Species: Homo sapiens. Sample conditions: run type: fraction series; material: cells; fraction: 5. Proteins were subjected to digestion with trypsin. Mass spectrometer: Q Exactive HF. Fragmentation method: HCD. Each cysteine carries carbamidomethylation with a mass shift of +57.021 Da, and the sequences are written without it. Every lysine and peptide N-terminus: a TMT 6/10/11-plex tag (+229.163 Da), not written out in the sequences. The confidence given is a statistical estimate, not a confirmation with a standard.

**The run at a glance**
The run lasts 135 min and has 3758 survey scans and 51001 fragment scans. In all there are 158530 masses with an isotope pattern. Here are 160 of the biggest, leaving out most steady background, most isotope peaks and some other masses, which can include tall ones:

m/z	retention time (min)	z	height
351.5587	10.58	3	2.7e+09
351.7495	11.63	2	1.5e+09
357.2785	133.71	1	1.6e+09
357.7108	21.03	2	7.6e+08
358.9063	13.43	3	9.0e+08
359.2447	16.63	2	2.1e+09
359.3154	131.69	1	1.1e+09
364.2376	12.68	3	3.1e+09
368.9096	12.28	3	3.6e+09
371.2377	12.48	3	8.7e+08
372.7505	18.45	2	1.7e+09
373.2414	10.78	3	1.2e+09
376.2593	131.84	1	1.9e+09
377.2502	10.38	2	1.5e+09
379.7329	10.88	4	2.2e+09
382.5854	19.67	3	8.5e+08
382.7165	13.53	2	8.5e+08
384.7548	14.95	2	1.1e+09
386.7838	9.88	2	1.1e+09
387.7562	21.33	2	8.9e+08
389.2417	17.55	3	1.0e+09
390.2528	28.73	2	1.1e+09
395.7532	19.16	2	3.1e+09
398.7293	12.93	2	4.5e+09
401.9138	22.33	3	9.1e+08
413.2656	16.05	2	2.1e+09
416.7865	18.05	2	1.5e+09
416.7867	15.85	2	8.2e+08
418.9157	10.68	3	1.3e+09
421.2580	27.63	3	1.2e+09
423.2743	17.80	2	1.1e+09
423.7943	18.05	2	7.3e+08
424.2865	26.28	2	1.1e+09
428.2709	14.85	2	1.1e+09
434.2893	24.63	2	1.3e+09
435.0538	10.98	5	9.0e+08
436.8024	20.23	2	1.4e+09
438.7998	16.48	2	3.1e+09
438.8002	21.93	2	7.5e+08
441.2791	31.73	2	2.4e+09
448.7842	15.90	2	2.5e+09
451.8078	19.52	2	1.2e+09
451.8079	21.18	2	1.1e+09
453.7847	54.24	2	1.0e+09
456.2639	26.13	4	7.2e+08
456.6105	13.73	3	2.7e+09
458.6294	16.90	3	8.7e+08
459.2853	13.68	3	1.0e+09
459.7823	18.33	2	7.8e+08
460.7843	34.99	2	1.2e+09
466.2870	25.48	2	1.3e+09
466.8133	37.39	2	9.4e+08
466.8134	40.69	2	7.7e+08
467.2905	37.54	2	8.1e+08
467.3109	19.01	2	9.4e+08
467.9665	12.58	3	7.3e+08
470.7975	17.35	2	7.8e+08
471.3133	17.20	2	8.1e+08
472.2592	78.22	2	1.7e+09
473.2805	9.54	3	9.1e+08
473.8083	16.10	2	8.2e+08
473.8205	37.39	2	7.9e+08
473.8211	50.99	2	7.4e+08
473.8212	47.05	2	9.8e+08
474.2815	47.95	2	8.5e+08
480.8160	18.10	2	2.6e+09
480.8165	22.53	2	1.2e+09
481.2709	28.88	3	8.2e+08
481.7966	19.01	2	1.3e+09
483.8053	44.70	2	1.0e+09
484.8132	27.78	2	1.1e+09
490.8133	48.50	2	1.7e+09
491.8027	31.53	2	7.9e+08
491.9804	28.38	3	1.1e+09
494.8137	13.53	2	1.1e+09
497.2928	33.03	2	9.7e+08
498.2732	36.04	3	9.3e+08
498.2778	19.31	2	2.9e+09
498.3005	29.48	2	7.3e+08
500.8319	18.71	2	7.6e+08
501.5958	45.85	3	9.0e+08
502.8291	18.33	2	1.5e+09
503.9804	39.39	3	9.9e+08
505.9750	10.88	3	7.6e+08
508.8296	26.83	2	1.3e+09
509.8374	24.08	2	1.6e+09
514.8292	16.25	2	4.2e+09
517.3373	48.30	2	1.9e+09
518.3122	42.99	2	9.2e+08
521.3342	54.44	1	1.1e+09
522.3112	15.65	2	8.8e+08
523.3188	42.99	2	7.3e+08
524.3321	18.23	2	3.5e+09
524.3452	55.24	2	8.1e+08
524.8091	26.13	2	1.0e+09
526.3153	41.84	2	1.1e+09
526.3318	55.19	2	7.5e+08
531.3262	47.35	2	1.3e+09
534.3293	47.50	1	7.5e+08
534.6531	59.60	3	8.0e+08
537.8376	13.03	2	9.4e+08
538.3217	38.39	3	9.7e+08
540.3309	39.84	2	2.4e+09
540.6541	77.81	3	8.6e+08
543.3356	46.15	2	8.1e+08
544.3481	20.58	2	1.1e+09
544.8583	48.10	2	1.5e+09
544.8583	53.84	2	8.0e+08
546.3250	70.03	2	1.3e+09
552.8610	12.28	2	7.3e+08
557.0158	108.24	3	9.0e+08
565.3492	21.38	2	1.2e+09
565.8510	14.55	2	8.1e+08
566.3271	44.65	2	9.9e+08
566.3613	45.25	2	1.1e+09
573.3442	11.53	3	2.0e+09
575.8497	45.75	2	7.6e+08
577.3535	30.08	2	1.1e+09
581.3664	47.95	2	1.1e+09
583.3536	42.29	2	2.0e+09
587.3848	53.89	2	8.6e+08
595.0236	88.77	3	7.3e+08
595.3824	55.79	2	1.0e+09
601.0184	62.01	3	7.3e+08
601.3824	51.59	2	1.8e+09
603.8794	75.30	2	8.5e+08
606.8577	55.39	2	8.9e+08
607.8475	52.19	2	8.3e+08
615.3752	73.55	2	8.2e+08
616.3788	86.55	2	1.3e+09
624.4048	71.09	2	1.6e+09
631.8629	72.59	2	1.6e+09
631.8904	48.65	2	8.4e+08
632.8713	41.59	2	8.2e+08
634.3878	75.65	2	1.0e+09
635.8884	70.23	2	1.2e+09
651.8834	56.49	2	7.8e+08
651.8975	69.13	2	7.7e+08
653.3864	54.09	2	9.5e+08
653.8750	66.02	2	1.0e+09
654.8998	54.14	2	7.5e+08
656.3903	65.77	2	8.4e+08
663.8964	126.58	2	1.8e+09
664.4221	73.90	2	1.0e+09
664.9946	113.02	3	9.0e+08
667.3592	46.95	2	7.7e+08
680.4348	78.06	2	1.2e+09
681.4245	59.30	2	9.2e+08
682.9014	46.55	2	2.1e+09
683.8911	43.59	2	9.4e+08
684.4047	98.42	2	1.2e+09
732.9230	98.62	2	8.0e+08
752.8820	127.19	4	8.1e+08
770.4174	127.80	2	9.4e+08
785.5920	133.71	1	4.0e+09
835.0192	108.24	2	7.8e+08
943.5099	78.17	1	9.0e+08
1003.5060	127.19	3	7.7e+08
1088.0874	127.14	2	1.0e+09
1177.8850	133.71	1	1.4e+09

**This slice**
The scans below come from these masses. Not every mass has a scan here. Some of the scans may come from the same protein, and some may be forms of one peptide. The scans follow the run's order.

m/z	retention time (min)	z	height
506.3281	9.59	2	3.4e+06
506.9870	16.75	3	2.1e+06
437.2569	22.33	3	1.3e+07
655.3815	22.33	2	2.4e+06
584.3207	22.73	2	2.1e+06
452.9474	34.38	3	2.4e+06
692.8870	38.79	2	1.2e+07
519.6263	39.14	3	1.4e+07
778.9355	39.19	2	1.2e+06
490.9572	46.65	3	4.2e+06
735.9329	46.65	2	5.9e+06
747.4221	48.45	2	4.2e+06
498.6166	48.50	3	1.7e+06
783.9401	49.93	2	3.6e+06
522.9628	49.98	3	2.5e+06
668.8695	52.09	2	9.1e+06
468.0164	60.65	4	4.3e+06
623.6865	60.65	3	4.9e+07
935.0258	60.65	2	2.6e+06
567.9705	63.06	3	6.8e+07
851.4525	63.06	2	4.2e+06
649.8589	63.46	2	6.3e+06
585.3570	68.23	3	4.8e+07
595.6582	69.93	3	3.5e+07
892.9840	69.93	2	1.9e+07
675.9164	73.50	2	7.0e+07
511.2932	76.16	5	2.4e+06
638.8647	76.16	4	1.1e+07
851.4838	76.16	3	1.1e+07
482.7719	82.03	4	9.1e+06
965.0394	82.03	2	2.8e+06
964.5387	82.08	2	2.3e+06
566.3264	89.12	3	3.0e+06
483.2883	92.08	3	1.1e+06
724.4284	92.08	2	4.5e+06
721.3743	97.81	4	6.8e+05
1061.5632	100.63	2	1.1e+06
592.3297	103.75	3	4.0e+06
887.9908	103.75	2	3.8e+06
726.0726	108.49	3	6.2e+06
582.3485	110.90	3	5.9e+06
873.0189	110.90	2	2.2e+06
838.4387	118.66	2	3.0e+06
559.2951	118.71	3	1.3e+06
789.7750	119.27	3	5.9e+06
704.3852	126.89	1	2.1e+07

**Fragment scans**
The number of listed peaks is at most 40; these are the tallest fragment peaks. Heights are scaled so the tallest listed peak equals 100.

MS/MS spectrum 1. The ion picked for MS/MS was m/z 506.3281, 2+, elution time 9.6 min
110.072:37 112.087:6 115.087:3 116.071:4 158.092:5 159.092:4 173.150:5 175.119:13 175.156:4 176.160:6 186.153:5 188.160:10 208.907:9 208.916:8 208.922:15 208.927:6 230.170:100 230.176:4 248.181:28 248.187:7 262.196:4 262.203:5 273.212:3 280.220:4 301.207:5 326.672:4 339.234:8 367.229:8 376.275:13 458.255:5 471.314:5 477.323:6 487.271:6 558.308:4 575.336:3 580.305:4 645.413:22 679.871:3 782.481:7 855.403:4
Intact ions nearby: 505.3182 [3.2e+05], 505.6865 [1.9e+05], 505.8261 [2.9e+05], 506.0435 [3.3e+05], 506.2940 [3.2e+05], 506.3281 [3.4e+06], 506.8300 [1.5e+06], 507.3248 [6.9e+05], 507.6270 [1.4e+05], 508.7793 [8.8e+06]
Candidate: unidentified

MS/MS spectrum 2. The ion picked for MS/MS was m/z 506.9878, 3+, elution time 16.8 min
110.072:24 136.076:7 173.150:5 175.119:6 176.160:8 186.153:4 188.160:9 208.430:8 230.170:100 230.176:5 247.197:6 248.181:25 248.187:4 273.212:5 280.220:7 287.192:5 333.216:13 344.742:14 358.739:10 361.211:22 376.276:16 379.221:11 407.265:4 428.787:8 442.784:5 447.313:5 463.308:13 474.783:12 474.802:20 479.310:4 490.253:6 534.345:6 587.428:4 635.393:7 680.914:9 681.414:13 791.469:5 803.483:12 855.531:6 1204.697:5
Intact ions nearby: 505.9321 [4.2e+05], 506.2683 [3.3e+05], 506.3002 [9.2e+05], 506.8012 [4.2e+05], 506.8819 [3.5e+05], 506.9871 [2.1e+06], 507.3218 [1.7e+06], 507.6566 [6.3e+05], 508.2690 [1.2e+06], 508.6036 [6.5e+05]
Candidate: KEPATASK (prob. 99%)
From: DNA polymerase subunit gamma-1 (POLG, P54098)
Assignments: 230.17 (whole tag); 376.28 (y1); 463.31 (y2); 803.48 (y6); 358.74 (b2^2+); 635.39 (y4); 534.35 (y3); 442.78 (b4^2+); 407.27 (b3^2+); 587.43 (b1)

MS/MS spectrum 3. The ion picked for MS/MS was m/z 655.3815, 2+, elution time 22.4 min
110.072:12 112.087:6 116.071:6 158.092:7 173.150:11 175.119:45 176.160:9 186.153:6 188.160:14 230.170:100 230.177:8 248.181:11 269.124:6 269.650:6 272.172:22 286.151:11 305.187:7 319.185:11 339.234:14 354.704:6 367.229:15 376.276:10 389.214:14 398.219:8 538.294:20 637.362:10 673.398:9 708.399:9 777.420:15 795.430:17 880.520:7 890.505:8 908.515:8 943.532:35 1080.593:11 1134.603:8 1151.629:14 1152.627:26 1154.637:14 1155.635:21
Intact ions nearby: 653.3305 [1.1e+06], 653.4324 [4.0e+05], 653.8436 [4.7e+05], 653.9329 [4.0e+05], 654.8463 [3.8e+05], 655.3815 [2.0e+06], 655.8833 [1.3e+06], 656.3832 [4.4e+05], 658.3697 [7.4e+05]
Candidate: HGNVASLVQR (prob. 99%)
From: CD2-associated protein (CD2AP, Q9Y5K6)
Assignments: 230.17 (whole tag); 175.12 (y1); 943.53 (y9); 538.29 (b3); 795.43 (b6); 777.42 (b6-H2O); 367.23 (b1); 339.23 (a1); 389.21 (b6-H2O^2+); 110.07 (imm H); 286.15 (y2-NH3); 637.36 (b4); 708.40 (b5); 673.40 (y6); 890.51 (b7-H2O); 908.52 (b7); 398.22 (b6^2+); 880.52 (a7); 158.09 (y1-NH3); 354.70 (b5^2+); 112.09 (imm R-NH3)

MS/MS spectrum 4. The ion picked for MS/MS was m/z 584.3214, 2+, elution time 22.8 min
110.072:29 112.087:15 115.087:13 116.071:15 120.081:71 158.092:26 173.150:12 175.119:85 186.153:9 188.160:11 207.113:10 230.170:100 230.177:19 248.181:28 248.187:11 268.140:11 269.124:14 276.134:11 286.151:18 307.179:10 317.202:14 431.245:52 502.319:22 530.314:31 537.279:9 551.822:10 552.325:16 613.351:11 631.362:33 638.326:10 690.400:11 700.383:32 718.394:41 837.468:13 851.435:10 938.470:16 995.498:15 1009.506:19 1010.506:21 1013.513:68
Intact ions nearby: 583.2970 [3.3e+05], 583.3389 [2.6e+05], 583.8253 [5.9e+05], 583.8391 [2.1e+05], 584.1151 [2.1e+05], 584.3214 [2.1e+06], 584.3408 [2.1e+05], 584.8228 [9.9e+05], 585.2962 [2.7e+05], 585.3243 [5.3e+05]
Candidate: SNVTSFQR (prob. 99%)
From: Elongator complex protein 4 (ELP4, Q96EB1)
Assignments: 230.17 (whole tag); 175.12 (y1); 120.08 (imm F); 431.25 (b2); 718.39 (b5); 631.36 (b4); 700.38 (b5-H2O); 530.31 (b3); 158.09 (y1-NH3); 502.32 (a3); 286.15 (y2-NH3); 112.09 (imm R-NH3); 317.20 (b1); 613.35 (b4-H2O); 276.13 (internal FQ); 690.40 (a5); 851.44 (y7); 638.33 (y5); 537.28 (y4)

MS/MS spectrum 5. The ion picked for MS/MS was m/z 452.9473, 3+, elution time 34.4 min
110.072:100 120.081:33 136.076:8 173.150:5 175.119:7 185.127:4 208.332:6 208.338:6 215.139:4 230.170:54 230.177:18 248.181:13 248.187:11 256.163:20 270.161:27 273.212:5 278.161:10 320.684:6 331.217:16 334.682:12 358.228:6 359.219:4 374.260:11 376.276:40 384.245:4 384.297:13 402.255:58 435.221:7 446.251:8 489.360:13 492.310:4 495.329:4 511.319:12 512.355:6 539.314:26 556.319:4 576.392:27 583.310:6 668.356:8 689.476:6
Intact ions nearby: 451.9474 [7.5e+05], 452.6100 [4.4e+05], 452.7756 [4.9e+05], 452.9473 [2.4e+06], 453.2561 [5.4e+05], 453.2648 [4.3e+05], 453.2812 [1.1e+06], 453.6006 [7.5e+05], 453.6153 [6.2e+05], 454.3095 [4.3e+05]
Candidate: TAHEISLK (prob. 99%)
From: Nuclear receptor corepressor 1 (NCOR1, O75376)
Assignments: 110.07 (imm H); 402.26 (b2); 230.17 (whole tag); 376.28 (y1); 576.39 (y3); 270.16 (b3^2+); 539.31 (b3); 331.22 (b1); 489.36 (y2); 334.68 (b4^2+); 511.32 (a3); 374.26 (a2); 668.36 (b4); 689.48 (y4); 384.25 (b2-H2O)

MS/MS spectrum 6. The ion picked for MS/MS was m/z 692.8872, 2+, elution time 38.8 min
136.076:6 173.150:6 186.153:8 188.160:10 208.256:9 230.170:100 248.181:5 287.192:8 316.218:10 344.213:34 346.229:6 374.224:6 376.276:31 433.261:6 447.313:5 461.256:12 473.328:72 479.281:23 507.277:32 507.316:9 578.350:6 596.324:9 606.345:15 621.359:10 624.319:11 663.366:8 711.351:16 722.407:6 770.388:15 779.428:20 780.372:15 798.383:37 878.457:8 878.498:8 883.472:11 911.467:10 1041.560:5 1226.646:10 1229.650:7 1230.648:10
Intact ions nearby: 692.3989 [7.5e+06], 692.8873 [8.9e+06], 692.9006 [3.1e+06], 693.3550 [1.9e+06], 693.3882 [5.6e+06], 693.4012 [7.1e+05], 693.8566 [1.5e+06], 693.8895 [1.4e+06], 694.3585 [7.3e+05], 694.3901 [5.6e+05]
Candidate: NYVGTNMK (prob. 99%)
From: Golgi-specific brefeldin A-resistance guanine nucleotide exchange factor 1 (GBF1, Q92538)
Assignments: 230.17 (whole tag); 344.21 (b1); 507.28 (b2); 376.28 (y1); 479.28 (a2); 779.43 (y5); 606.35 (b3); 316.22 (a1); 621.36 (y3); 507.32 (y2); 663.37 (b4); 878.46 (b6); 878.50 (y6); 136.08 (imm Y); 578.35 (a3); 722.41 (y4); 1041.56 (y7)
Looks chimeric with: GSSYSSIPK, charge 2, m/z 692.40; its peaks: 374.22 (b2); 461.26 (b3); 473.33 (y2); 624.32 (b4); 711.35 (b5); 798.38 (b6); 911.47 (b7)

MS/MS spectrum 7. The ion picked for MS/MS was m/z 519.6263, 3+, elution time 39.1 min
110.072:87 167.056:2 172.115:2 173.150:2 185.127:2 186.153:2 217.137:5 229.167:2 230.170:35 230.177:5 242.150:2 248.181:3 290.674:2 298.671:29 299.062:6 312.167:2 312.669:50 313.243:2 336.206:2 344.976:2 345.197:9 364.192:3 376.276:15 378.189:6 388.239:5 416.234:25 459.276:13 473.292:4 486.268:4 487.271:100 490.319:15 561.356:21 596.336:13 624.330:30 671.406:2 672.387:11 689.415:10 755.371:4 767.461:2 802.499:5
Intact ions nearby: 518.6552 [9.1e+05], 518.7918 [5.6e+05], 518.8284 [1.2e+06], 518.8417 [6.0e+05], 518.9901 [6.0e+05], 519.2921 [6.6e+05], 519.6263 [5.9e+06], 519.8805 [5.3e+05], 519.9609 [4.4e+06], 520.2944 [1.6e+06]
Candidate: DAAHMLQANK (prob. 99%)
From: Sperm-associated antigen 7 (SPAG7, O75391)
Assignments: 487.27 (b3); 110.07 (imm H); 312.67 (b4^2+); 230.17 (whole tag); 624.33 (b4); 416.23 (b2); 561.36 (y3); 490.32 (y2); 376.28 (y1); 459.28 (a3); 596.34 (a4); 672.39 (y4-NH3); 689.42 (y4); 345.20 (b1); 378.19 (b5^2+); 802.50 (y5); 388.24 (a2); 473.29 (y2-NH3); 755.37 (b5); 671.41 (y4-H2O); 242.15 (internal LQ)

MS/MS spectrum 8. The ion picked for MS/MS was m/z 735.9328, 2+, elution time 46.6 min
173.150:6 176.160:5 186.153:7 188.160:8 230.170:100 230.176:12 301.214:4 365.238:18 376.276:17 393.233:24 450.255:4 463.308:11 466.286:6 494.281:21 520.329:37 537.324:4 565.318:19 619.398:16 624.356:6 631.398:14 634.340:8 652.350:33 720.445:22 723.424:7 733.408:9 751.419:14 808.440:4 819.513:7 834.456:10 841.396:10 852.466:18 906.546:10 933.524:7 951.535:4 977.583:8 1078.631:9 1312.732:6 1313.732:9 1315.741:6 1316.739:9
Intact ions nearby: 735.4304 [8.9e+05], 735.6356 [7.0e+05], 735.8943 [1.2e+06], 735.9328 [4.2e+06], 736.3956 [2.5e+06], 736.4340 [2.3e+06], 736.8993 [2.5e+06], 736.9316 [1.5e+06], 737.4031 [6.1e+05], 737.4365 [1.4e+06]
Candidate: YTASVTVGSK (prob. 99%)
From: Rho-related GTP-binding protein RhoF (RHOF, Q9HBH0)
Assignments: 230.17 (whole tag); 520.33 (y3); 652.35 (b4); 393.23 (b1); 720.45 (y5); 494.28 (b2); 565.32 (b3); 365.24 (a1); 852.47 (b6); 376.28 (y1); 619.40 (y4); 751.42 (b5); 463.31 (y2); 906.55 (y7); 834.46 (b6-H2O); 733.41 (b5-H2O); 1078.63 (y9); 634.34 (b4-H2O); 977.58 (y8); 933.52 (b7-H2O); 819.51 (y6); 723.42 (a5); 466.29 (a2); 624.36 (a4); 951.54 (b7); 537.32 (a3)

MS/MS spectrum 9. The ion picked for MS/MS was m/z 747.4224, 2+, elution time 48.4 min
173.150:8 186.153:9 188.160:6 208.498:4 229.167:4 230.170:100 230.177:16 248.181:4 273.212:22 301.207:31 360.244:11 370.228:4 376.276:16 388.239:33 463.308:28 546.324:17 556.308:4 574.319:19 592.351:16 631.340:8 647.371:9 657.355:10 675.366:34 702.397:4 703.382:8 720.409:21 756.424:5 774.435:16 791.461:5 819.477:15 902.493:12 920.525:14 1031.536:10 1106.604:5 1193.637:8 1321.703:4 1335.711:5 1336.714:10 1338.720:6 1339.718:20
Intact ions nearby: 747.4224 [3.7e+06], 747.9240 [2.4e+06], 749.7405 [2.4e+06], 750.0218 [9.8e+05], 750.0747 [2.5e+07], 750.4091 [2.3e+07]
Candidate: ASWTVQESK (prob. 99%)
From: E3 ubiquitin-protein ligase RNF213 (RNF213, Q63HN8)
Assignments: 230.17 (whole tag); 675.37 (b4); 388.24 (b2); 301.21 (b1); 463.31 (y2); 273.21 (a1); 720.41 (y4); 574.32 (b3); 546.32 (a3); 592.35 (y3); 774.44 (b5); 376.28 (y1); 819.48 (y5); 920.53 (y6); 902.49 (b6); 360.24 (a2); 1031.54 (b7); 657.36 (b4-H2O); 647.37 (a4); 1193.64 (y8); 703.38 (y4-NH3); 756.42 (b5-H2O); 1106.60 (y7); 556.31 (b3-H2O); 702.40 (y4-H2O); 370.23 (b2-H2O)

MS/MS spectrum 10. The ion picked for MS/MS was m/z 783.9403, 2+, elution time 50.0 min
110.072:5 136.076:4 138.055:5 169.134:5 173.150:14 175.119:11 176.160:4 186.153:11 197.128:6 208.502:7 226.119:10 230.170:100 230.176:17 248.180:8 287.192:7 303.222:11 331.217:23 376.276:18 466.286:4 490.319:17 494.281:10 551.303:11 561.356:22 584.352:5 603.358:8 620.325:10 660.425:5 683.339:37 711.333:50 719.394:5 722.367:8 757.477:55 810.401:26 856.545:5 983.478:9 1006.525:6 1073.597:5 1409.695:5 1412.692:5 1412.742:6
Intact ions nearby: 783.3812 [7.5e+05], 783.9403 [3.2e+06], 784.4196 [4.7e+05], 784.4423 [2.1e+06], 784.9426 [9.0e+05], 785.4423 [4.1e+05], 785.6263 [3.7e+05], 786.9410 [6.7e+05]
Candidate: TYGCVPVANK (prob. 99%)
From: Sperm-associated antigen 7 (SPAG7, O75391)
Assignments: 230.17 (whole tag); 757.48 (y5); 711.33 (b4); 683.34 (a4); 810.40 (b5); 331.22 (b1); 561.36 (y3); 376.28 (y1); 490.32 (y2); 551.30 (b3); 303.22 (a1); 494.28 (b2); 1006.53 (b7); 197.13 (internal VP); 660.43 (y4); 856.55 (y6); 169.13 (internal VP-CO); 1073.60 (y8); 136.08 (imm Y); 466.29 (a2)

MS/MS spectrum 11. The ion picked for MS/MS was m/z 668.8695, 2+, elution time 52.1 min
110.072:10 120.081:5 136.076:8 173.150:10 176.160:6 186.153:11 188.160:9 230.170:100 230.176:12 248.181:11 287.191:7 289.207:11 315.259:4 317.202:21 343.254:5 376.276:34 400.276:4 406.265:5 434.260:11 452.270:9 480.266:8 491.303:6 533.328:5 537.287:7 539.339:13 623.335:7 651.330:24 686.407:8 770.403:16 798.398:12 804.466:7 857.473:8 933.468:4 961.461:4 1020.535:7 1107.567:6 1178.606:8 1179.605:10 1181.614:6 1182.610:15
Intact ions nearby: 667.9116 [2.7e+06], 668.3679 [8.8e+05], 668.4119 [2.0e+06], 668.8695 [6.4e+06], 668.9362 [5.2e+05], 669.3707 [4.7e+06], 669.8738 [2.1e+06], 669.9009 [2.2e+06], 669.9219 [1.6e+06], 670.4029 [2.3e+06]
Candidate: SYGNFYK (prob. 99%)
From: 3'-5' exoribonuclease 1 (ERI1, Q8IV48)
Assignments: 230.17 (whole tag); 376.28 (y1); 651.33 (b4); 317.20 (b1); 770.40 (a5); 539.34 (y2); 798.40 (b5); 289.21 (a1); 452.27 (a2); 136.08 (imm Y); 480.27 (b2); 686.41 (y3); 857.47 (y5); 537.29 (b3); 1020.54 (y6); 623.34 (a4); 120.08 (imm F); 961.46 (b6); 933.47 (a6)

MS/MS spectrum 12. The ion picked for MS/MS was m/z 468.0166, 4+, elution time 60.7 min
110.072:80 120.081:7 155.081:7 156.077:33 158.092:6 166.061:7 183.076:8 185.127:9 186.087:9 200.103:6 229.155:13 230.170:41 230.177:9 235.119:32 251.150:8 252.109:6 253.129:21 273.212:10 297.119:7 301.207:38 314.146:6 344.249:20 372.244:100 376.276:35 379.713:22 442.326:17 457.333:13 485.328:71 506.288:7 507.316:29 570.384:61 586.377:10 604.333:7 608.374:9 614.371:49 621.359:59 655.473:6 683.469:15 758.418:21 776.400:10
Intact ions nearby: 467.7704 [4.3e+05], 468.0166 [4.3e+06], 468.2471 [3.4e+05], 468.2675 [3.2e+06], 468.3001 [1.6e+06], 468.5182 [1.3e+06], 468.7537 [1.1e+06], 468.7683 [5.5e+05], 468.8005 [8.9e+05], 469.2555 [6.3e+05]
Candidate: AALEAQNALHNMK (prob. 99%)
From: CUGBP Elav-like family member 1 (CELF1, Q92879)
Assignments: 372.24 (b2); 110.07 (imm H); 485.33 (b3); 621.36 (y3); 614.37 (b4); 230.17 (whole tag); 301.21 (b1); 376.28 (y1); 507.32 (y2); 379.71 (y4^2+); 758.42 (y4); 344.25 (a2); 457.33 (a3); 273.21 (a1); 586.38 (a4); 185.13 (internal AL); 186.09 (internal NA); 251.15 (internal LH); 604.33 (y3-NH3); 200.10 (internal AQ); 158.09 (internal NA-CO); 252.11 (internal HN); 314.15 (internal AQN)

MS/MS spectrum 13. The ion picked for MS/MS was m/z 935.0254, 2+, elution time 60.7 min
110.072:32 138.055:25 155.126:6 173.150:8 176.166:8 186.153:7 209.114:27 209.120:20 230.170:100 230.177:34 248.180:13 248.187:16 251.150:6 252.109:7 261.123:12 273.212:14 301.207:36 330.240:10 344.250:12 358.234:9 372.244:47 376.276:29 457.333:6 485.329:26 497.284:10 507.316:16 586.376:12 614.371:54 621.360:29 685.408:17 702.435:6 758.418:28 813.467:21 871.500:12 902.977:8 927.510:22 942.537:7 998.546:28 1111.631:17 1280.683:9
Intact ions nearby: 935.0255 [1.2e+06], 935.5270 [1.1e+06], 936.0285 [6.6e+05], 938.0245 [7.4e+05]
The same neutral mass as scan 12, at another charge and at about the same time. Shared peaks include that scan's b1, b2, b3, b4, y1, y2, y3 and y4.
Candidate: AALEAQNALHNMK (prob. 99%)
From: CUGBP Elav-like family member 1 (CELF1, Q92879)
Assignments: 230.17 (whole tag); 614.37 (b4); 372.24 (b2); 301.21 (b1); 110.07 (imm H); 621.36 (y3); 376.28 (y1); 998.55 (b8); 758.42 (y4); 485.33 (b3); 927.51 (b7); 813.47 (b6); 1111.63 (b9); 685.41 (b5); 507.32 (y2); 273.21 (a1); 871.50 (y5); 586.38 (a4); 344.25 (a2); 252.11 (internal HN); 942.54 (y6); 251.15 (internal LH); 457.33 (a3)

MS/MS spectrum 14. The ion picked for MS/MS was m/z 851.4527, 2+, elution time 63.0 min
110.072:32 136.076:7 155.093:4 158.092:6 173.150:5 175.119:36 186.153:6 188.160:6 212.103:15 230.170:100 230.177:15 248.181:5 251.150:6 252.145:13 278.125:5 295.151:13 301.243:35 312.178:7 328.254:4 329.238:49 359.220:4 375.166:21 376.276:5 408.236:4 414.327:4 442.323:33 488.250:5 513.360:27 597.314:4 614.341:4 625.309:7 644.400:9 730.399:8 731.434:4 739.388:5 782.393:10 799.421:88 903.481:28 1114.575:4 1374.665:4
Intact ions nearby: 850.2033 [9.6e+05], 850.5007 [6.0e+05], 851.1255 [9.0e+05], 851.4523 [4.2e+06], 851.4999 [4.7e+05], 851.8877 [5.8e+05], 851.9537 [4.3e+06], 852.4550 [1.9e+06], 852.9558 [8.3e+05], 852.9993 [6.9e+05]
Candidate: VLAMSGDPNYLHR (prob. 99%)
From: Serine/threonine-protein phosphatase 2A 65 kDa regulatory subunit A alpha isoform (PPP2R1A, P30153)
Assignments: 230.17 (whole tag); 799.42 (y6); 329.24 (b1); 175.12 (y1); 301.24 (a1); 442.32 (b2); 110.07 (imm H); 903.48 (b7); 513.36 (b3); 375.17 (internal PNY); 212.10 (internal PN); 295.15 (y2-NH3); 782.39 (y6-NH3); 644.40 (b4); 312.18 (y2); 136.08 (imm Y); 625.31 (internal PNYLH); 158.09 (y1-NH3); 251.15 (internal LH); 488.25 (internal PNYL); 1114.58 (b9); 731.43 (b5); 414.33 (a2); 408.24 (y3-NH3)

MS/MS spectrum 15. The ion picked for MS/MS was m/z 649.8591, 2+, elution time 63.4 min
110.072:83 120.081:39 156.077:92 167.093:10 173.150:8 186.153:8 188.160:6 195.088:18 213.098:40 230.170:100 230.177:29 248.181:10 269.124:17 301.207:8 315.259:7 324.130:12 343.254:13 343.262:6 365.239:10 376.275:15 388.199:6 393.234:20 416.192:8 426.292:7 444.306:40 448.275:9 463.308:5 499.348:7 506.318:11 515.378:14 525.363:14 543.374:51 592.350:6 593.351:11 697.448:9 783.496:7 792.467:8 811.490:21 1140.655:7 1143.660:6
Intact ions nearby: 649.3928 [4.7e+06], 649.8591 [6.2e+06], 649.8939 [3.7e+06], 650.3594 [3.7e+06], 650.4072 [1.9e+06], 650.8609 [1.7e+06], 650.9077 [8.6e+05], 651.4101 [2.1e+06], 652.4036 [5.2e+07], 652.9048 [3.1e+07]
Candidate: ITVPGNFQGH (prob. 99%)
From: FACT complex subunit SSRP1 (SSRP1, Q08945)
Assignments: 230.17 (whole tag); 156.08 (y1); 110.07 (imm H); 543.37 (b3); 213.10 (y2); 444.31 (b2); 120.08 (imm F); 811.49 (b6); 195.09 (y2-H2O); 269.12 (internal PGN); 515.38 (a3); 525.36 (b3-H2O); 343.25 (b1); 324.13 (y3-NH3); 697.45 (b5); 416.19 (internal PGNF); 426.29 (b2-H2O); 315.26 (a1); 783.50 (a6)

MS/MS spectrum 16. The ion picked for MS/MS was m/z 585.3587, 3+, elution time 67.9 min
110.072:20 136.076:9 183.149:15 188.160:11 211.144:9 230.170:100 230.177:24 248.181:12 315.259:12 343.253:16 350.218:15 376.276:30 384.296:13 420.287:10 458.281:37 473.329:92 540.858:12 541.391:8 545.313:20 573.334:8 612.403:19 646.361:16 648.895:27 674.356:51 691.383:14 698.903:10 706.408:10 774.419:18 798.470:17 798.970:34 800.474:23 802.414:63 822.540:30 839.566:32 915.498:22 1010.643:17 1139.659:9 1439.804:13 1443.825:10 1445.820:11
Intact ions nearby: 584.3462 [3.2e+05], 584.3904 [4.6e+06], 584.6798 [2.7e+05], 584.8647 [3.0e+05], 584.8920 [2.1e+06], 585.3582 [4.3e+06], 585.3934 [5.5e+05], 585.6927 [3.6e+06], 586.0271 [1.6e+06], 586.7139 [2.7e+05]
Candidate: LDSEQLPLRPK (prob. 99%)
From: CD2-associated protein (CD2AP, Q9Y5K6)
Assignments: 230.17 (whole tag); 473.33 (y2); 802.41 (b5); 674.36 (b4); 458.28 (b2); 839.57 (y5); 376.28 (y1); 822.54 (y5-NH3); 648.90 (y9^2+); 915.50 (b6); 545.31 (b3); 612.40 (y3-NH3); 774.42 (a5); 646.36 (a4); 343.25 (b1); 183.15 (internal LP-CO); 315.26 (a1); 540.86 (y7^2+); 706.41 (y10^2+); 420.29 (y5^2+); 211.14 (internal LP)

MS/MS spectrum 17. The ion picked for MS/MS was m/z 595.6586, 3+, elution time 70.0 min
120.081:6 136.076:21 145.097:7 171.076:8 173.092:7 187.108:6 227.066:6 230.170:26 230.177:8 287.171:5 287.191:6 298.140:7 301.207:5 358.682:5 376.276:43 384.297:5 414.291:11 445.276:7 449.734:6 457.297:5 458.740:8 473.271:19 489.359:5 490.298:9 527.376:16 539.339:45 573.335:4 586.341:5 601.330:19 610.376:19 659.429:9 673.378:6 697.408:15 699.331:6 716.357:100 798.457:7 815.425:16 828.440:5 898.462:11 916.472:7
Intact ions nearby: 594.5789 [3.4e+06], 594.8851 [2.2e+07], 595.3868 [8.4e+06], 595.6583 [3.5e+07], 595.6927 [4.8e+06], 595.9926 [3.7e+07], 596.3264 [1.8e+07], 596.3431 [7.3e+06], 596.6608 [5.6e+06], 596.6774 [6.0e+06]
Candidate: GWQDVTATSAYK (prob. 99%)
From: Tumor protein D52 (TPD52, P55327)
Assignments: 716.36 (b4); 539.34 (y2); 376.28 (y1); 230.17 (whole tag); 136.08 (imm Y); 473.27 (b2); 610.38 (y3); 601.33 (b3); 815.43 (b5); 697.41 (y4); 898.46 (b6-H2O); 798.46 (y5); 145.10 (internal TA-CO); 445.28 (a2); 916.47 (b6); 173.09 (internal TA); 699.33 (b4-NH3); 287.19 (b1); 573.34 (a3)

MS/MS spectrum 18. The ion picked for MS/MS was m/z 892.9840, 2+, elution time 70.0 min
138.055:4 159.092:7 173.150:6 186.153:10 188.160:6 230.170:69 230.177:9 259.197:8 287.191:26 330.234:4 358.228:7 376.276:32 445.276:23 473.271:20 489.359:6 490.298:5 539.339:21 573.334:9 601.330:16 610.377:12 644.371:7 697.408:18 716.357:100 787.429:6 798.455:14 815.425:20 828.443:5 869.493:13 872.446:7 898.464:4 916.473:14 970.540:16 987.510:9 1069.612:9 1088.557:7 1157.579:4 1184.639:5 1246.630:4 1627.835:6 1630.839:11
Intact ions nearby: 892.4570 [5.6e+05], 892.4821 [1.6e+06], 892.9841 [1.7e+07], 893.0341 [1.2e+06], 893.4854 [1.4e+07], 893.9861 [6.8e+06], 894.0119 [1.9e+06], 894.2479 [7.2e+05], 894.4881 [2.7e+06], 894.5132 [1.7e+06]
Same neutral mass as scan 17, in a different charge state and at about the same time. Shared peaks include scan 17's b4, b5, b6, y1, y2, y3, y4 and y5.
Candidate: GWQDVTATSAYK (prob. 99%)
From: Tumor protein D52 (TPD52, P55327)
Assignments: 716.36 (b4); 230.17 (whole tag); 376.28 (y1); 287.19 (b1); 445.28 (a2); 539.34 (y2); 473.27 (b2); 815.43 (b5); 697.41 (y4); 601.33 (b3); 970.54 (y7); 916.47 (b6); 798.46 (y5); 869.49 (y6); 610.38 (y3); 573.33 (a3); 1069.61 (y8); 987.51 (b7); 259.20 (a1); 159.09 (imm W); 1088.56 (b8); 787.43 (a5); 1184.64 (y9); 898.46 (b6-H2O); 1157.58 (b9-H2O); 1246.63 (b10)

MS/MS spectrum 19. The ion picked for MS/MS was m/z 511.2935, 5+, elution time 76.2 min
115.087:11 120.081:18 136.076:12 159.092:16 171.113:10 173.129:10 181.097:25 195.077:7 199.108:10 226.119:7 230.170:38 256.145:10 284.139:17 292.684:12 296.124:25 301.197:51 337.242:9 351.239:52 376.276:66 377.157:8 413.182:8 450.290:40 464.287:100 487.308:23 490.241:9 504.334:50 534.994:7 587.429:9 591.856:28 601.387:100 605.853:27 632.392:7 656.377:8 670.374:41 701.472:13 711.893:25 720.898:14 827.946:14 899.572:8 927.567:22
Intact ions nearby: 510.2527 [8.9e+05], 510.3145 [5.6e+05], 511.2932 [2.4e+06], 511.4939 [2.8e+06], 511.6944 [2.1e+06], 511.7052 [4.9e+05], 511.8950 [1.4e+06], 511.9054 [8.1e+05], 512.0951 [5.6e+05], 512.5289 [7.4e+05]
Candidate: KNPEPWETVDPTVPQK (prob. 99%)
From: Normal mucosa of esophagus-specific gene 1 protein (NMES1, Q9C002)
Assignments: 601.39 (y3); 464.29 (b4^2+); 376.28 (y1); 351.24 (b2^2+); 301.20 (y3^2+); 504.33 (y2); 670.37 (b7^2+); 230.17 (whole tag); 605.85 (b6^2+); 181.10 (internal PT-H2O); 711.89 (b8-H2O^2+); 487.31 (y2-NH3); 927.57 (b4); 284.14 (internal PW); 159.09 (imm W); 827.95 (b10^2+); 720.90 (b8^2+); 701.47 (b2); 292.68 (y3-NH3^2+); 256.15 (internal PW-CO); 171.11 (internal PT-CO); 199.11 (internal PT); 587.43 (b1); 413.18 (internal EPW); 899.57 (a4); 226.12 (internal PQ)

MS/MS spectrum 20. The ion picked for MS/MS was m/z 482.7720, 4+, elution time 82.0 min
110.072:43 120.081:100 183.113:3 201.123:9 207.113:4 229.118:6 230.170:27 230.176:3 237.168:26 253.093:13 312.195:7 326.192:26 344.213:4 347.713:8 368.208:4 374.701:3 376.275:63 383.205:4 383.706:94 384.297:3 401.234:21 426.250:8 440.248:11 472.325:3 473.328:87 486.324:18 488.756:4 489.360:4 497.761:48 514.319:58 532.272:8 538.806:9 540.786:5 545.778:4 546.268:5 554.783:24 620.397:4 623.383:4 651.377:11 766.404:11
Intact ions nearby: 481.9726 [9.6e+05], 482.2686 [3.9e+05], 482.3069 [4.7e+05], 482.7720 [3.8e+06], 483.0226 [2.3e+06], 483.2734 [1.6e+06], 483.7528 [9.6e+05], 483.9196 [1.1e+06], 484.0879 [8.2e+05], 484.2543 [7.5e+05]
Candidate: NGIHDLDNISFPK (prob. 99%)
From: Proteasome subunit beta type-2 (PSMB2, P49721)
Assignments: 120.08 (imm F); 383.71 (b5^2+); 473.33 (y2); 376.28 (y1); 514.32 (b3); 497.76 (b7^2+); 110.07 (imm H); 230.17 (whole tag); 326.19 (b4^2+); 237.17 (y2^2+); 554.78 (b8^2+); 401.23 (b2); 486.32 (a3); 253.09 (internal HD); 766.40 (b5); 440.25 (b6^2+); 651.38 (b4); 201.12 (internal IS); 229.12 (internal DL); 546.27 (b8-NH3^2+); 620.40 (y3); 623.38 (a4); 488.76 (b7-H2O^2+); 545.78 (b8-H2O^2+); 344.21 (b1); 183.11 (internal IS-H2O); 374.70 (b5-H2O^2+)

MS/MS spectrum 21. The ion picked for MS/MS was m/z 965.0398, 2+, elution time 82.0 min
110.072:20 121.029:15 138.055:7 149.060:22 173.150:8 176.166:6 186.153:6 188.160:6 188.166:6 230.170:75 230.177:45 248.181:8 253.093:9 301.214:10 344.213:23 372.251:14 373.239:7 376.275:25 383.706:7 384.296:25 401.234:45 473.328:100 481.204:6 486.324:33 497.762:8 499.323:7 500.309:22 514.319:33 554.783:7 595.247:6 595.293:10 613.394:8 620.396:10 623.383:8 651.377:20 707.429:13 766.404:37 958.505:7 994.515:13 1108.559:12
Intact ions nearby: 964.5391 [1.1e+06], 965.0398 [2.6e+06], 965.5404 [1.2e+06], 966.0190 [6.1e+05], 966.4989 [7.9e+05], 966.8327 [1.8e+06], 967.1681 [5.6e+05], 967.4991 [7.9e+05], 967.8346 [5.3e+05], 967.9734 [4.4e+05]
Candidate: NGIHDLDNISFPK via the M+1 peak (prob. 99%)
From: Proteasome subunit beta type-2 (PSMB2, P49721)
Assignments: 473.33 (y2); 230.17 (whole tag); 401.23 (b2); 766.40 (b5); 514.32 (b3); 486.32 (a3); 376.28 (y1); 344.21 (b1); 110.07 (imm H); 651.38 (b4); 994.52 (b7); 707.43 (y4); 1108.56 (b8); 620.40 (y3); 253.09 (internal HD); 497.76 (b7^2+); 623.38 (a4); 554.78 (b8^2+); 373.24 (a2); 481.20 (internal HDLD)

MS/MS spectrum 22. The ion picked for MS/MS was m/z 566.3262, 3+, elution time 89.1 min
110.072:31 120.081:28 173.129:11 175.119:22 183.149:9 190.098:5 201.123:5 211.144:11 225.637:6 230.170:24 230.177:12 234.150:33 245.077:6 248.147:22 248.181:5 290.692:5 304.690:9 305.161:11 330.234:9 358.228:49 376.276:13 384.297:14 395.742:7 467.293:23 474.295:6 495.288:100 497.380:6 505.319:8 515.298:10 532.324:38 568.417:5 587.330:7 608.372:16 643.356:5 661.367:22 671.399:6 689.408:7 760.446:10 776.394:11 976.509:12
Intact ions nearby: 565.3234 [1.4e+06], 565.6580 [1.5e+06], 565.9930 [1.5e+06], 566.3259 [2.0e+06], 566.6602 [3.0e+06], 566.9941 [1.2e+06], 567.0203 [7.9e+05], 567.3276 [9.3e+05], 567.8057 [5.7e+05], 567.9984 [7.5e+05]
Candidate: QHLLSIDEPLFR (prob. 99%)
From: E3 ubiquitin-protein ligase RNF213 (RNF213, Q63HN8)
Assignments: 495.29 (b2); 358.23 (b1); 532.32 (y4); 110.07 (imm H); 120.08 (imm F); 230.17 (whole tag); 467.29 (a2); 175.12 (y1); 248.15 (b2^2+); 661.37 (y5); 608.37 (b3); 976.51 (y8); 305.16 (y2-NH3); 211.14 (internal PL); 776.39 (y6); 173.13 (internal LS-CO); 515.30 (y4-NH3); 304.69 (b3^2+); 330.23 (a1); 183.15 (internal PL-CO); 395.74 (b5-H2O^2+); 245.08 (internal DE); 201.12 (internal LS); 643.36 (y5-H2O)

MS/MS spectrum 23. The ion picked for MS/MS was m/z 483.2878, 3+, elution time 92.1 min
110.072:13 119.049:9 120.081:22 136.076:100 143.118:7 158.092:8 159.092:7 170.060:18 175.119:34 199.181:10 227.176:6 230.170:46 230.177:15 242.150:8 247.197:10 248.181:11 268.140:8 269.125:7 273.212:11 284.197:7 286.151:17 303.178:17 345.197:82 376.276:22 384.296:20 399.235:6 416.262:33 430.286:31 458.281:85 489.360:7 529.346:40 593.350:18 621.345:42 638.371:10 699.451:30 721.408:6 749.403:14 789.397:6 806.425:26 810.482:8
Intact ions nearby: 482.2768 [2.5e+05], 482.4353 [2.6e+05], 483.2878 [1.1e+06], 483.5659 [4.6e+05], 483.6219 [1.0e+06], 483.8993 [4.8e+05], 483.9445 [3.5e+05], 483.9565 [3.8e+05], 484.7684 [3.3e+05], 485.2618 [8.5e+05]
Candidate: DLYQGLLLQR (prob. 99%)
From: E3 ubiquitin-protein ligase RNF213 (RNF213, Q63HN8)
Assignments: 136.08 (imm Y); 458.28 (b2); 345.20 (b1); 230.17 (whole tag); 621.35 (b3); 529.35 (y4); 175.12 (y1); 416.26 (y3); 430.29 (a2); 699.45 (y6); 806.43 (b5); 593.35 (a3); 303.18 (y2); 286.15 (y2-NH3); 749.40 (b4); 199.18 (internal LL-CO); 242.15 (internal LQ); 810.48 (y7-NH3); 158.09 (y1-NH3); 284.20 (internal GLL); 227.18 (internal LL); 721.41 (a4); 399.24 (y3-NH3); 789.40 (b5-NH3)

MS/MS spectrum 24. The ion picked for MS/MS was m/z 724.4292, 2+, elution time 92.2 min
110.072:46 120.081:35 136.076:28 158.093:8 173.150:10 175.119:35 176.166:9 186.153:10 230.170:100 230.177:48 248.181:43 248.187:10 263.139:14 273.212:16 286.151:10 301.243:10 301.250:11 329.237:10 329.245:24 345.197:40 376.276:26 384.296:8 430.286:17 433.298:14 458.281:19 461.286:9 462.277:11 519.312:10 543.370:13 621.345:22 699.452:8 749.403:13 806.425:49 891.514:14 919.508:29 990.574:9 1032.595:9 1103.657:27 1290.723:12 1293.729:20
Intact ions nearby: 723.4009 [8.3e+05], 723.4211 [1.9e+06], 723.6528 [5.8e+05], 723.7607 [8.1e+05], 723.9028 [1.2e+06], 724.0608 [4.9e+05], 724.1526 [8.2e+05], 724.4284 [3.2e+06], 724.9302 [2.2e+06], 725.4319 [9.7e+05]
The same neutral mass as scan 23, at another charge and at about the same time. Shared peaks include scan 23's b1, b2, b3, b4, b5, y1 and y6.
Candidate: DLYQGLLLQR (prob. 99%)
From: E3 ubiquitin-protein ligase RNF213 (RNF213, Q63HN8)
Assignments: 230.17 (whole tag); 806.43 (b5); 345.20 (b1); 175.12 (y1); 919.51 (b6); 136.08 (imm Y); 1103.66 (y9); 621.35 (b3); 458.28 (b2); 430.29 (a2); 891.51 (a6); 749.40 (b4); 286.15 (y2-NH3); 990.57 (y8); 1032.60 (b7); 699.45 (y6); 158.09 (y1-NH3)

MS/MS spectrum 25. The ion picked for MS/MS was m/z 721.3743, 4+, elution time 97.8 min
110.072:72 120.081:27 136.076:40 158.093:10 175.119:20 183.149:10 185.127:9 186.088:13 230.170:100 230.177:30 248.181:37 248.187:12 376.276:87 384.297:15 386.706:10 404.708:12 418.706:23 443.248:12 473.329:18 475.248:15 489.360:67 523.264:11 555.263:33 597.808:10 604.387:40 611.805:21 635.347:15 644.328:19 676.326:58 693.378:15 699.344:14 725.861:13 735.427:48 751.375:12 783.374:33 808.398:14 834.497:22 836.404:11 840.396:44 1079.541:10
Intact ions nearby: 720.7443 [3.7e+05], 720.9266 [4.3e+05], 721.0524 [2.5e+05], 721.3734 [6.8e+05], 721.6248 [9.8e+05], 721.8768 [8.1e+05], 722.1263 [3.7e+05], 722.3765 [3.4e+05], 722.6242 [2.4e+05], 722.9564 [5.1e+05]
Candidate: AGGM(ox)HHICIEVDNINAAVMDLK (prob. 99%)
From: Methylmalonyl-CoA epimerase, mitochondrial (MCEE, Q96PE7)
Assignments: 230.17 (whole tag); 376.28 (y1); 110.07 (imm H); 489.36 (y2); 676.33 (b10^2+); 735.43 (y4); 840.40 (b13^2+); 604.39 (y3); 555.26 (b8^2+); 783.37 (b12^2+); 418.71 (b6^2+); 834.50 (y5); 611.81 (b9^2+); 475.25 (b7^2+); 635.35 (b5-CH4SO); 699.34 (b5); 725.86 (b11^2+); 186.09 (internal NA); 836.40 (b6); 158.09 (internal NA-CO)

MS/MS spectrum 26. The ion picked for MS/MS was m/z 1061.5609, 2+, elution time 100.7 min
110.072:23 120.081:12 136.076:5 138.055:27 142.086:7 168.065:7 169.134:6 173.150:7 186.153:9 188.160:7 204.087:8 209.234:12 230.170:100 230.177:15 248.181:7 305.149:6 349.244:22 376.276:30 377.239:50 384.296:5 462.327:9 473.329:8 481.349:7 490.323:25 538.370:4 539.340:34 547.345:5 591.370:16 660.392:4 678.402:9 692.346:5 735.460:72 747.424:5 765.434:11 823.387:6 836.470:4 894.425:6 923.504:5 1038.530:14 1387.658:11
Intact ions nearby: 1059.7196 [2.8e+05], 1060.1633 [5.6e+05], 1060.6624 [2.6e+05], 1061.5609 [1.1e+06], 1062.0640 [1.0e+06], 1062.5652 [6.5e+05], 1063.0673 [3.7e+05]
Candidate: FITSSASDFSDPVYK (prob. 99%)
From: 3'-5' exoribonuclease 1 (ERI1, Q8IV48)
Assignments: 230.17 (whole tag); 735.46 (y4); 377.24 (b1); 539.34 (y2); 376.28 (y1); 490.32 (b2); 349.24 (a1); 591.37 (b3); 1038.53 (b8); 120.08 (imm F); 1387.66 (b11); 765.43 (b5); 462.33 (a2); 678.40 (b4); 136.08 (imm Y); 923.50 (b7); 747.42 (b5-H2O); 660.39 (b4-H2O); 836.47 (b6)

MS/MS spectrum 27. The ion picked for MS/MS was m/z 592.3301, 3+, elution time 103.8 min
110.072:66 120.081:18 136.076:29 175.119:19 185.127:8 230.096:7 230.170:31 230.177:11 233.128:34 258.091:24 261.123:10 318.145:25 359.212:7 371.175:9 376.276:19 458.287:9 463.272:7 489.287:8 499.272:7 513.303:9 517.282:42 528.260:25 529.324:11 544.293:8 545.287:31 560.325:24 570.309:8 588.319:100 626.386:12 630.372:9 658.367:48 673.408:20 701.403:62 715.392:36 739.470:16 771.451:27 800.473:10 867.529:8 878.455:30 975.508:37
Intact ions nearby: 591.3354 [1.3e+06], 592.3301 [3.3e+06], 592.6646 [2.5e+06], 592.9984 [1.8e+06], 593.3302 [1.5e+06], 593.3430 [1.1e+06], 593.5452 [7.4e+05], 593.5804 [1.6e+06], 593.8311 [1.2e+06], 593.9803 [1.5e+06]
Candidate: EGTALVPYGLPCIR (prob. 99%)
From: Golgi-specific brefeldin A-resistance guanine nucleotide exchange factor 1 (GBF1, Q92538)
Assignments: 588.32 (b4); 701.40 (b5); 658.37 (y5); 517.28 (b3); 975.51 (y8); 715.39 (y6); 233.13 (internal PY-CO); 230.17 (whole tag); 545.29 (y4); 878.46 (y7); 136.08 (imm Y); 528.26 (y4-NH3); 318.15 (internal PYG); 258.09 (internal PC); 560.33 (a4); 673.41 (a5); 175.12 (y1); 261.12 (internal PY); 800.47 (b6); 371.18 (internal LPC); 489.29 (a3); 570.31 (b4-H2O); 185.13 (internal AL); 230.10 (internal PC-CO); 359.21 (b1); 499.27 (b3-H2O)

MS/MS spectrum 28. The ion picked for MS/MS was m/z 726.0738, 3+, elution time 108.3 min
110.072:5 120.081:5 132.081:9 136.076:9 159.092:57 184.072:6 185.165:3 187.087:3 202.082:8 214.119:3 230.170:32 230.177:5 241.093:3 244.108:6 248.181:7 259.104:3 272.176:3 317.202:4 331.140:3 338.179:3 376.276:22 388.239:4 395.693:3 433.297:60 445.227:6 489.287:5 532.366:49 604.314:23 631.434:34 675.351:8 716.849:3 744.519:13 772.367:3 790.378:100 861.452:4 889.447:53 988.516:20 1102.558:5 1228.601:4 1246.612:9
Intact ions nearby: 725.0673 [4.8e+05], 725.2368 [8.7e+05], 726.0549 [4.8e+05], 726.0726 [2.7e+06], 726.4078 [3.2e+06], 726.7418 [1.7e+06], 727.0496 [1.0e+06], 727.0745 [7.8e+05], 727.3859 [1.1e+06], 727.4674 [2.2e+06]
Candidate: SATDADVVNSGWLVVGK (prob. 99%)
From: Golgi-specific brefeldin A-resistance guanine nucleotide exchange factor 1 (GBF1, Q92538)
Assignments: 790.38 (b6); 433.30 (y2); 159.09 (imm W); 889.45 (b7); 532.37 (y3); 631.43 (y4); 230.17 (whole tag); 604.31 (b4); 376.28 (y1); 988.52 (b8); 744.52 (y5); 1246.61 (b11); 202.08 (internal NS); 675.35 (b5); 184.07 (internal NS-H2O); 244.11 (internal GW); 1102.56 (b9); 489.29 (b3); 388.24 (b2); 1228.60 (b11-H2O); 317.20 (b1); 861.45 (a7); 214.12 (internal VN); 331.14 (internal SGW); 241.09 (internal NSG-H2O); 772.37 (b6-H2O); 259.10 (internal NSG)

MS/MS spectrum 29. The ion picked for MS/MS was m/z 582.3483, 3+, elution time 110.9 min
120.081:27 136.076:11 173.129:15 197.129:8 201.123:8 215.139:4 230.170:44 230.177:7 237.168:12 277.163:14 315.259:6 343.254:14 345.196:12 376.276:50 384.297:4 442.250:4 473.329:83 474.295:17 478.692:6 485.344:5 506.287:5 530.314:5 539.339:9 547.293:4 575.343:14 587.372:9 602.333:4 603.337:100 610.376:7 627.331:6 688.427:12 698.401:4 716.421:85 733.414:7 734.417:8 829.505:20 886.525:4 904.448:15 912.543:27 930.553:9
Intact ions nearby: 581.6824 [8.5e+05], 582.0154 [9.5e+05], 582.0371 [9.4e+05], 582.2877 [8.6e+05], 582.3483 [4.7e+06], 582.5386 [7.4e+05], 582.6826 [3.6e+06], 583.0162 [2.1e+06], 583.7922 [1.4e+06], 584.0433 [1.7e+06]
Candidate: LMEIITVENPK (prob. 99%)
From: Golgi-specific brefeldin A-resistance guanine nucleotide exchange factor 1 (GBF1, Q92538)
Assignments: 603.34 (b3); 716.42 (b4); 473.33 (y2); 376.28 (y1); 230.17 (whole tag); 912.54 (b6-H2O); 829.51 (b5); 474.30 (b2); 173.13 (internal TV-CO); 575.34 (a3); 343.25 (b1); 688.43 (a4); 237.17 (y2^2+); 587.37 (y3); 930.55 (b6); 197.13 (internal IT-H2O); 201.12 (internal TV); 315.26 (a1); 215.14 (internal IT); 698.40 (y4-H2O)

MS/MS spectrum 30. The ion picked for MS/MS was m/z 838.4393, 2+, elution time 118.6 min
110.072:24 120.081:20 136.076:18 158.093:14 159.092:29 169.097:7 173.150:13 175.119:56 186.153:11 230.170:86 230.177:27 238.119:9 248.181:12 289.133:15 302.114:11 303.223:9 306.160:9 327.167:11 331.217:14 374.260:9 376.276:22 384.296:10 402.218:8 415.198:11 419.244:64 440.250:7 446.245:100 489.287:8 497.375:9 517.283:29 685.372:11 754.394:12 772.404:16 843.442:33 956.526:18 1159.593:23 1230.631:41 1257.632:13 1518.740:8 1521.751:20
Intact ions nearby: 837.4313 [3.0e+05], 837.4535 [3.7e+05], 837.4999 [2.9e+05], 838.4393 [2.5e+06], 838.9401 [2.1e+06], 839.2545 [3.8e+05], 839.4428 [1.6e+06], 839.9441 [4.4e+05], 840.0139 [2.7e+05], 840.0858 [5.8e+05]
Candidate: TDAPASALWDIMR (prob. 99%)
From: tRNA (guanine(26)-N(2))-dimethyltransferase (TRMT1, Q9NXH9)
Assignments: 446.25 (b2); 230.17 (whole tag); 419.24 (y3); 175.12 (y1); 1230.63 (y11); 843.44 (b7); 517.28 (b3); 159.09 (imm W); 1159.59 (y10); 956.53 (b8); 772.40 (b6); 289.13 (y2-NH3); 331.22 (b1); 158.09 (y1-NH3); 1257.63 (b10); 754.39 (b6-H2O); 415.20 (internal LWD); 685.37 (b5); 302.11 (internal WD); 327.17 (internal APAS); 303.22 (a1); 306.16 (y2); 489.29 (a3); 402.22 (y3-NH3); 169.10 (internal AP); 440.25 (internal PASAL)

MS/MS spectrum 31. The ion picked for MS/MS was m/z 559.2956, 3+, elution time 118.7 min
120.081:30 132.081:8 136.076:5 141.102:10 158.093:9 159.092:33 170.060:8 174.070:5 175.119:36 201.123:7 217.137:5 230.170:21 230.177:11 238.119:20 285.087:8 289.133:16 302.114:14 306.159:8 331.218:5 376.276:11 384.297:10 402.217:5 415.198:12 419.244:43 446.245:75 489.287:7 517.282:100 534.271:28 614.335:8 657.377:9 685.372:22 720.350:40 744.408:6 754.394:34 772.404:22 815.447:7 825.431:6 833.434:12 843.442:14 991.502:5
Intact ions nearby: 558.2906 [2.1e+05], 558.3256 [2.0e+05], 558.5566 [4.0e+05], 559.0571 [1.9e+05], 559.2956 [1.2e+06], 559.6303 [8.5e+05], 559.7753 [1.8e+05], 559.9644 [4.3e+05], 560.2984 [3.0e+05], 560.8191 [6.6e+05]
The same neutral mass as scan 30, in a different charge state and at about the same time. Recurring here: scan 30's b2, b3, b5, b6, b7, y1, y2 and y3.
Candidate: TDAPASALWDIMR (prob. 99%)
From: tRNA (guanine(26)-N(2))-dimethyltransferase (TRMT1, Q9NXH9)
Assignments: 517.28 (b3); 446.25 (b2); 419.24 (y3); 720.35 (y5); 175.12 (y1); 754.39 (b6-H2O); 159.09 (imm W); 534.27 (y4); 685.37 (b5); 772.40 (b6); 230.17 (whole tag); 289.13 (y2-NH3); 843.44 (b7); 302.11 (internal WD); 833.43 (y6); 415.20 (internal LWD); 657.38 (a5); 158.09 (y1-NH3); 306.16 (y2); 614.34 (b4); 489.29 (a3); 815.45 (a7); 825.43 (b7-H2O); 744.41 (a6); 991.50 (y8); 402.22 (y3-NH3); 331.22 (b1)

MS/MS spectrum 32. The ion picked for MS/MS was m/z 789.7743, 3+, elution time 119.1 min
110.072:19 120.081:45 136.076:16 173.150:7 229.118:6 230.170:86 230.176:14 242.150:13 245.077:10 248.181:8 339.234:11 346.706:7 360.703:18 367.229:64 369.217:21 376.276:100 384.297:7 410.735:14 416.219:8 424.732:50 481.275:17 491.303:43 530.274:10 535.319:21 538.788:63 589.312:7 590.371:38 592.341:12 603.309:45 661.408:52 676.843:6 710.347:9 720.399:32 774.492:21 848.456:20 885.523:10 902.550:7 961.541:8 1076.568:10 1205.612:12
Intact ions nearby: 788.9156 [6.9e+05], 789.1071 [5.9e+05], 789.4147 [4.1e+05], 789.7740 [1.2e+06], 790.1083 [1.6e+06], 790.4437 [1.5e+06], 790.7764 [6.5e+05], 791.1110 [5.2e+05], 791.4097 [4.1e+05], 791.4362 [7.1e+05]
Candidate: HPAGQQLDEFLQLAVDK (prob. 99%)
From: MMS19 nucleotide excision repair protein homolog (MMS19, Q96T76)
Assignments: 376.28 (y1); 230.17 (whole tag); 367.23 (b1); 538.79 (b8^2+); 661.41 (y4); 424.73 (b6^2+); 120.08 (imm F); 603.31 (b9^2+); 491.30 (y2); 590.37 (y3); 720.40 (b5); 774.49 (y5); 535.32 (b3); 848.46 (b6); 110.07 (imm H); 360.70 (b5^2+); 481.28 (b7^2+); 242.15 (internal QL); 592.34 (b4); 1205.61 (b9); 339.23 (a1); 530.27 (b8-NH3^2+); 885.52 (y6-NH3); 1076.57 (b8); 245.08 (internal DE); 416.22 (b6-NH3^2+); 961.54 (b7); 902.55 (y6); 676.84 (b10^2+); 229.12 (internal LD)

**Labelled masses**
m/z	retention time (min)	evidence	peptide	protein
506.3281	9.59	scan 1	unknown	-
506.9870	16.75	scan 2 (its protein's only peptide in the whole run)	KEPATASK	POLG (rests on one peptide)
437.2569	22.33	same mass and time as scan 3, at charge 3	HGNVASLVQR	CD2AP
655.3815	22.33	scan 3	HGNVASLVQR	CD2AP
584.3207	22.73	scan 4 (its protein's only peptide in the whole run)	SNVTSFQR	ELP4 (rests on one peptide)
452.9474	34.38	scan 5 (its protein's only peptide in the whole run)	TAHEISLK	NCOR1 (rests on one peptide)
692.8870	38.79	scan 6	NYVGTNMK	GBF1
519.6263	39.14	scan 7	DAAHMLQANK	SPAG7
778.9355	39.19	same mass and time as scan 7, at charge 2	DAAHMLQANK	SPAG7
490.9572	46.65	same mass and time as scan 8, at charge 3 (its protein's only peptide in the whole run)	YTASVTVGSK	RHOF (rests on one peptide)
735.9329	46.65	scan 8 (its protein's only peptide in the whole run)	YTASVTVGSK	RHOF (rests on one peptide)
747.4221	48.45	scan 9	ASWTVQESK	RNF213
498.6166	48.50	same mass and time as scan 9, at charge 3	ASWTVQESK	RNF213
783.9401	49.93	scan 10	TYGCVPVANK	SPAG7
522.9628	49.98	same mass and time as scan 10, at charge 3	TYGCVPVANK	SPAG7
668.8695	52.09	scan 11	SYGNFYK	ERI1
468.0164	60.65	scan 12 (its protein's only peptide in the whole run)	AALEAQNALHNMK	CELF1 (rests on one peptide)
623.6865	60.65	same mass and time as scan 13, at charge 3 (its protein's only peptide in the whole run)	AALEAQNALHNMK	CELF1 (rests on one peptide)
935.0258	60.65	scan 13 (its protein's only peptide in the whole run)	AALEAQNALHNMK	CELF1 (rests on one peptide)
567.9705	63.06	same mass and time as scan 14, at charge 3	VLAMSGDPNYLHR	PPP2R1A
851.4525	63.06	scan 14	VLAMSGDPNYLHR	PPP2R1A
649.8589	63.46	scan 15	ITVPGNFQGH	SSRP1
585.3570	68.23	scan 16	LDSEQLPLRPK	CD2AP
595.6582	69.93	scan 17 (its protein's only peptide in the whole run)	GWQDVTATSAYK	TPD52 (rests on one peptide)
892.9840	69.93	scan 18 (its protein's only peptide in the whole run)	GWQDVTATSAYK	TPD52 (rests on one peptide)
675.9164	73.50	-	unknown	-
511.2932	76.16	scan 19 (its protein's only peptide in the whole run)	KNPEPWETVDPTVPQK	NMES1 (rests on one peptide)
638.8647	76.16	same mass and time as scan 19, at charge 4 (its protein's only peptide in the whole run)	KNPEPWETVDPTVPQK	NMES1 (rests on one peptide)
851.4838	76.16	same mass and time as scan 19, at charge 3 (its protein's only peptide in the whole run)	KNPEPWETVDPTVPQK	NMES1 (rests on one peptide)
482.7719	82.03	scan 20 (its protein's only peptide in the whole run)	NGIHDLDNISFPK	PSMB2 (rests on one peptide)
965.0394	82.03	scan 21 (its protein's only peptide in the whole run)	NGIHDLDNISFPK via the M+1 peak	PSMB2 (rests on one peptide)
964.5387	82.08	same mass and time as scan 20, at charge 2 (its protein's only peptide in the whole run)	NGIHDLDNISFPK	PSMB2 (rests on one peptide)
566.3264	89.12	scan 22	QHLLSIDEPLFR	RNF213
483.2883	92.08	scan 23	DLYQGLLLQR	RNF213
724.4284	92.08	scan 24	DLYQGLLLQR	RNF213
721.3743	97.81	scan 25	AGGM(ox)HHICIEVDNINAAVMDLK	MCEE
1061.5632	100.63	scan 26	FITSSASDFSDPVYK	ERI1
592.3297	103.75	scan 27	EGTALVPYGLPCIR	GBF1
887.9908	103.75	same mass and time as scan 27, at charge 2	EGTALVPYGLPCIR	GBF1
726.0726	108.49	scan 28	SATDADVVNSGWLVVGK	GBF1
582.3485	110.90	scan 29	LMEIITVENPK	GBF1
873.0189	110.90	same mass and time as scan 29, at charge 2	LMEIITVENPK	GBF1
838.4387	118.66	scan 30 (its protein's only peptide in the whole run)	TDAPASALWDIMR	TRMT1 (rests on one peptide)
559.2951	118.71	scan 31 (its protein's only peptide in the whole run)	TDAPASALWDIMR	TRMT1 (rests on one peptide)
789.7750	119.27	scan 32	HPAGQQLDEFLQLAVDK	MMS19
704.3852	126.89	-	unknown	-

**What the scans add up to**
- Scans 3 and 16: 2 peptides of CD2-associated protein (CD2AP, Q9Y5K6). These scans cover residues 75-84 and 447-457 of its 639 residues.
- Scans 6, 27, 28 and 29: 4 peptides of Golgi-specific brefeldin A-resistance guanine nucleotide exchange factor 1 (GBF1, Q92538). These scans cover residues 205-212, 393-406, 503-513 and 1336-1352 of its 1860 residues.
- Scans 7 and 10: 2 peptides of Sperm-associated antigen 7 (SPAG7, O75391). These scans cover residues 178-197 of its 227 residues.
- Scans 9, 22, 23 and 24: 3 peptides of E3 ubiquitin-protein ligase RNF213 (RNF213, Q63HN8). These scans cover residues 81-89, 748-759 and 2349-2358 of its 5207 residues.
- Scans 11 and 26: 2 peptides of 3'-5' exoribonuclease 1 (ERI1, Q8IV48). These scans cover residues 53-67 and 263-269 of its 349 residues.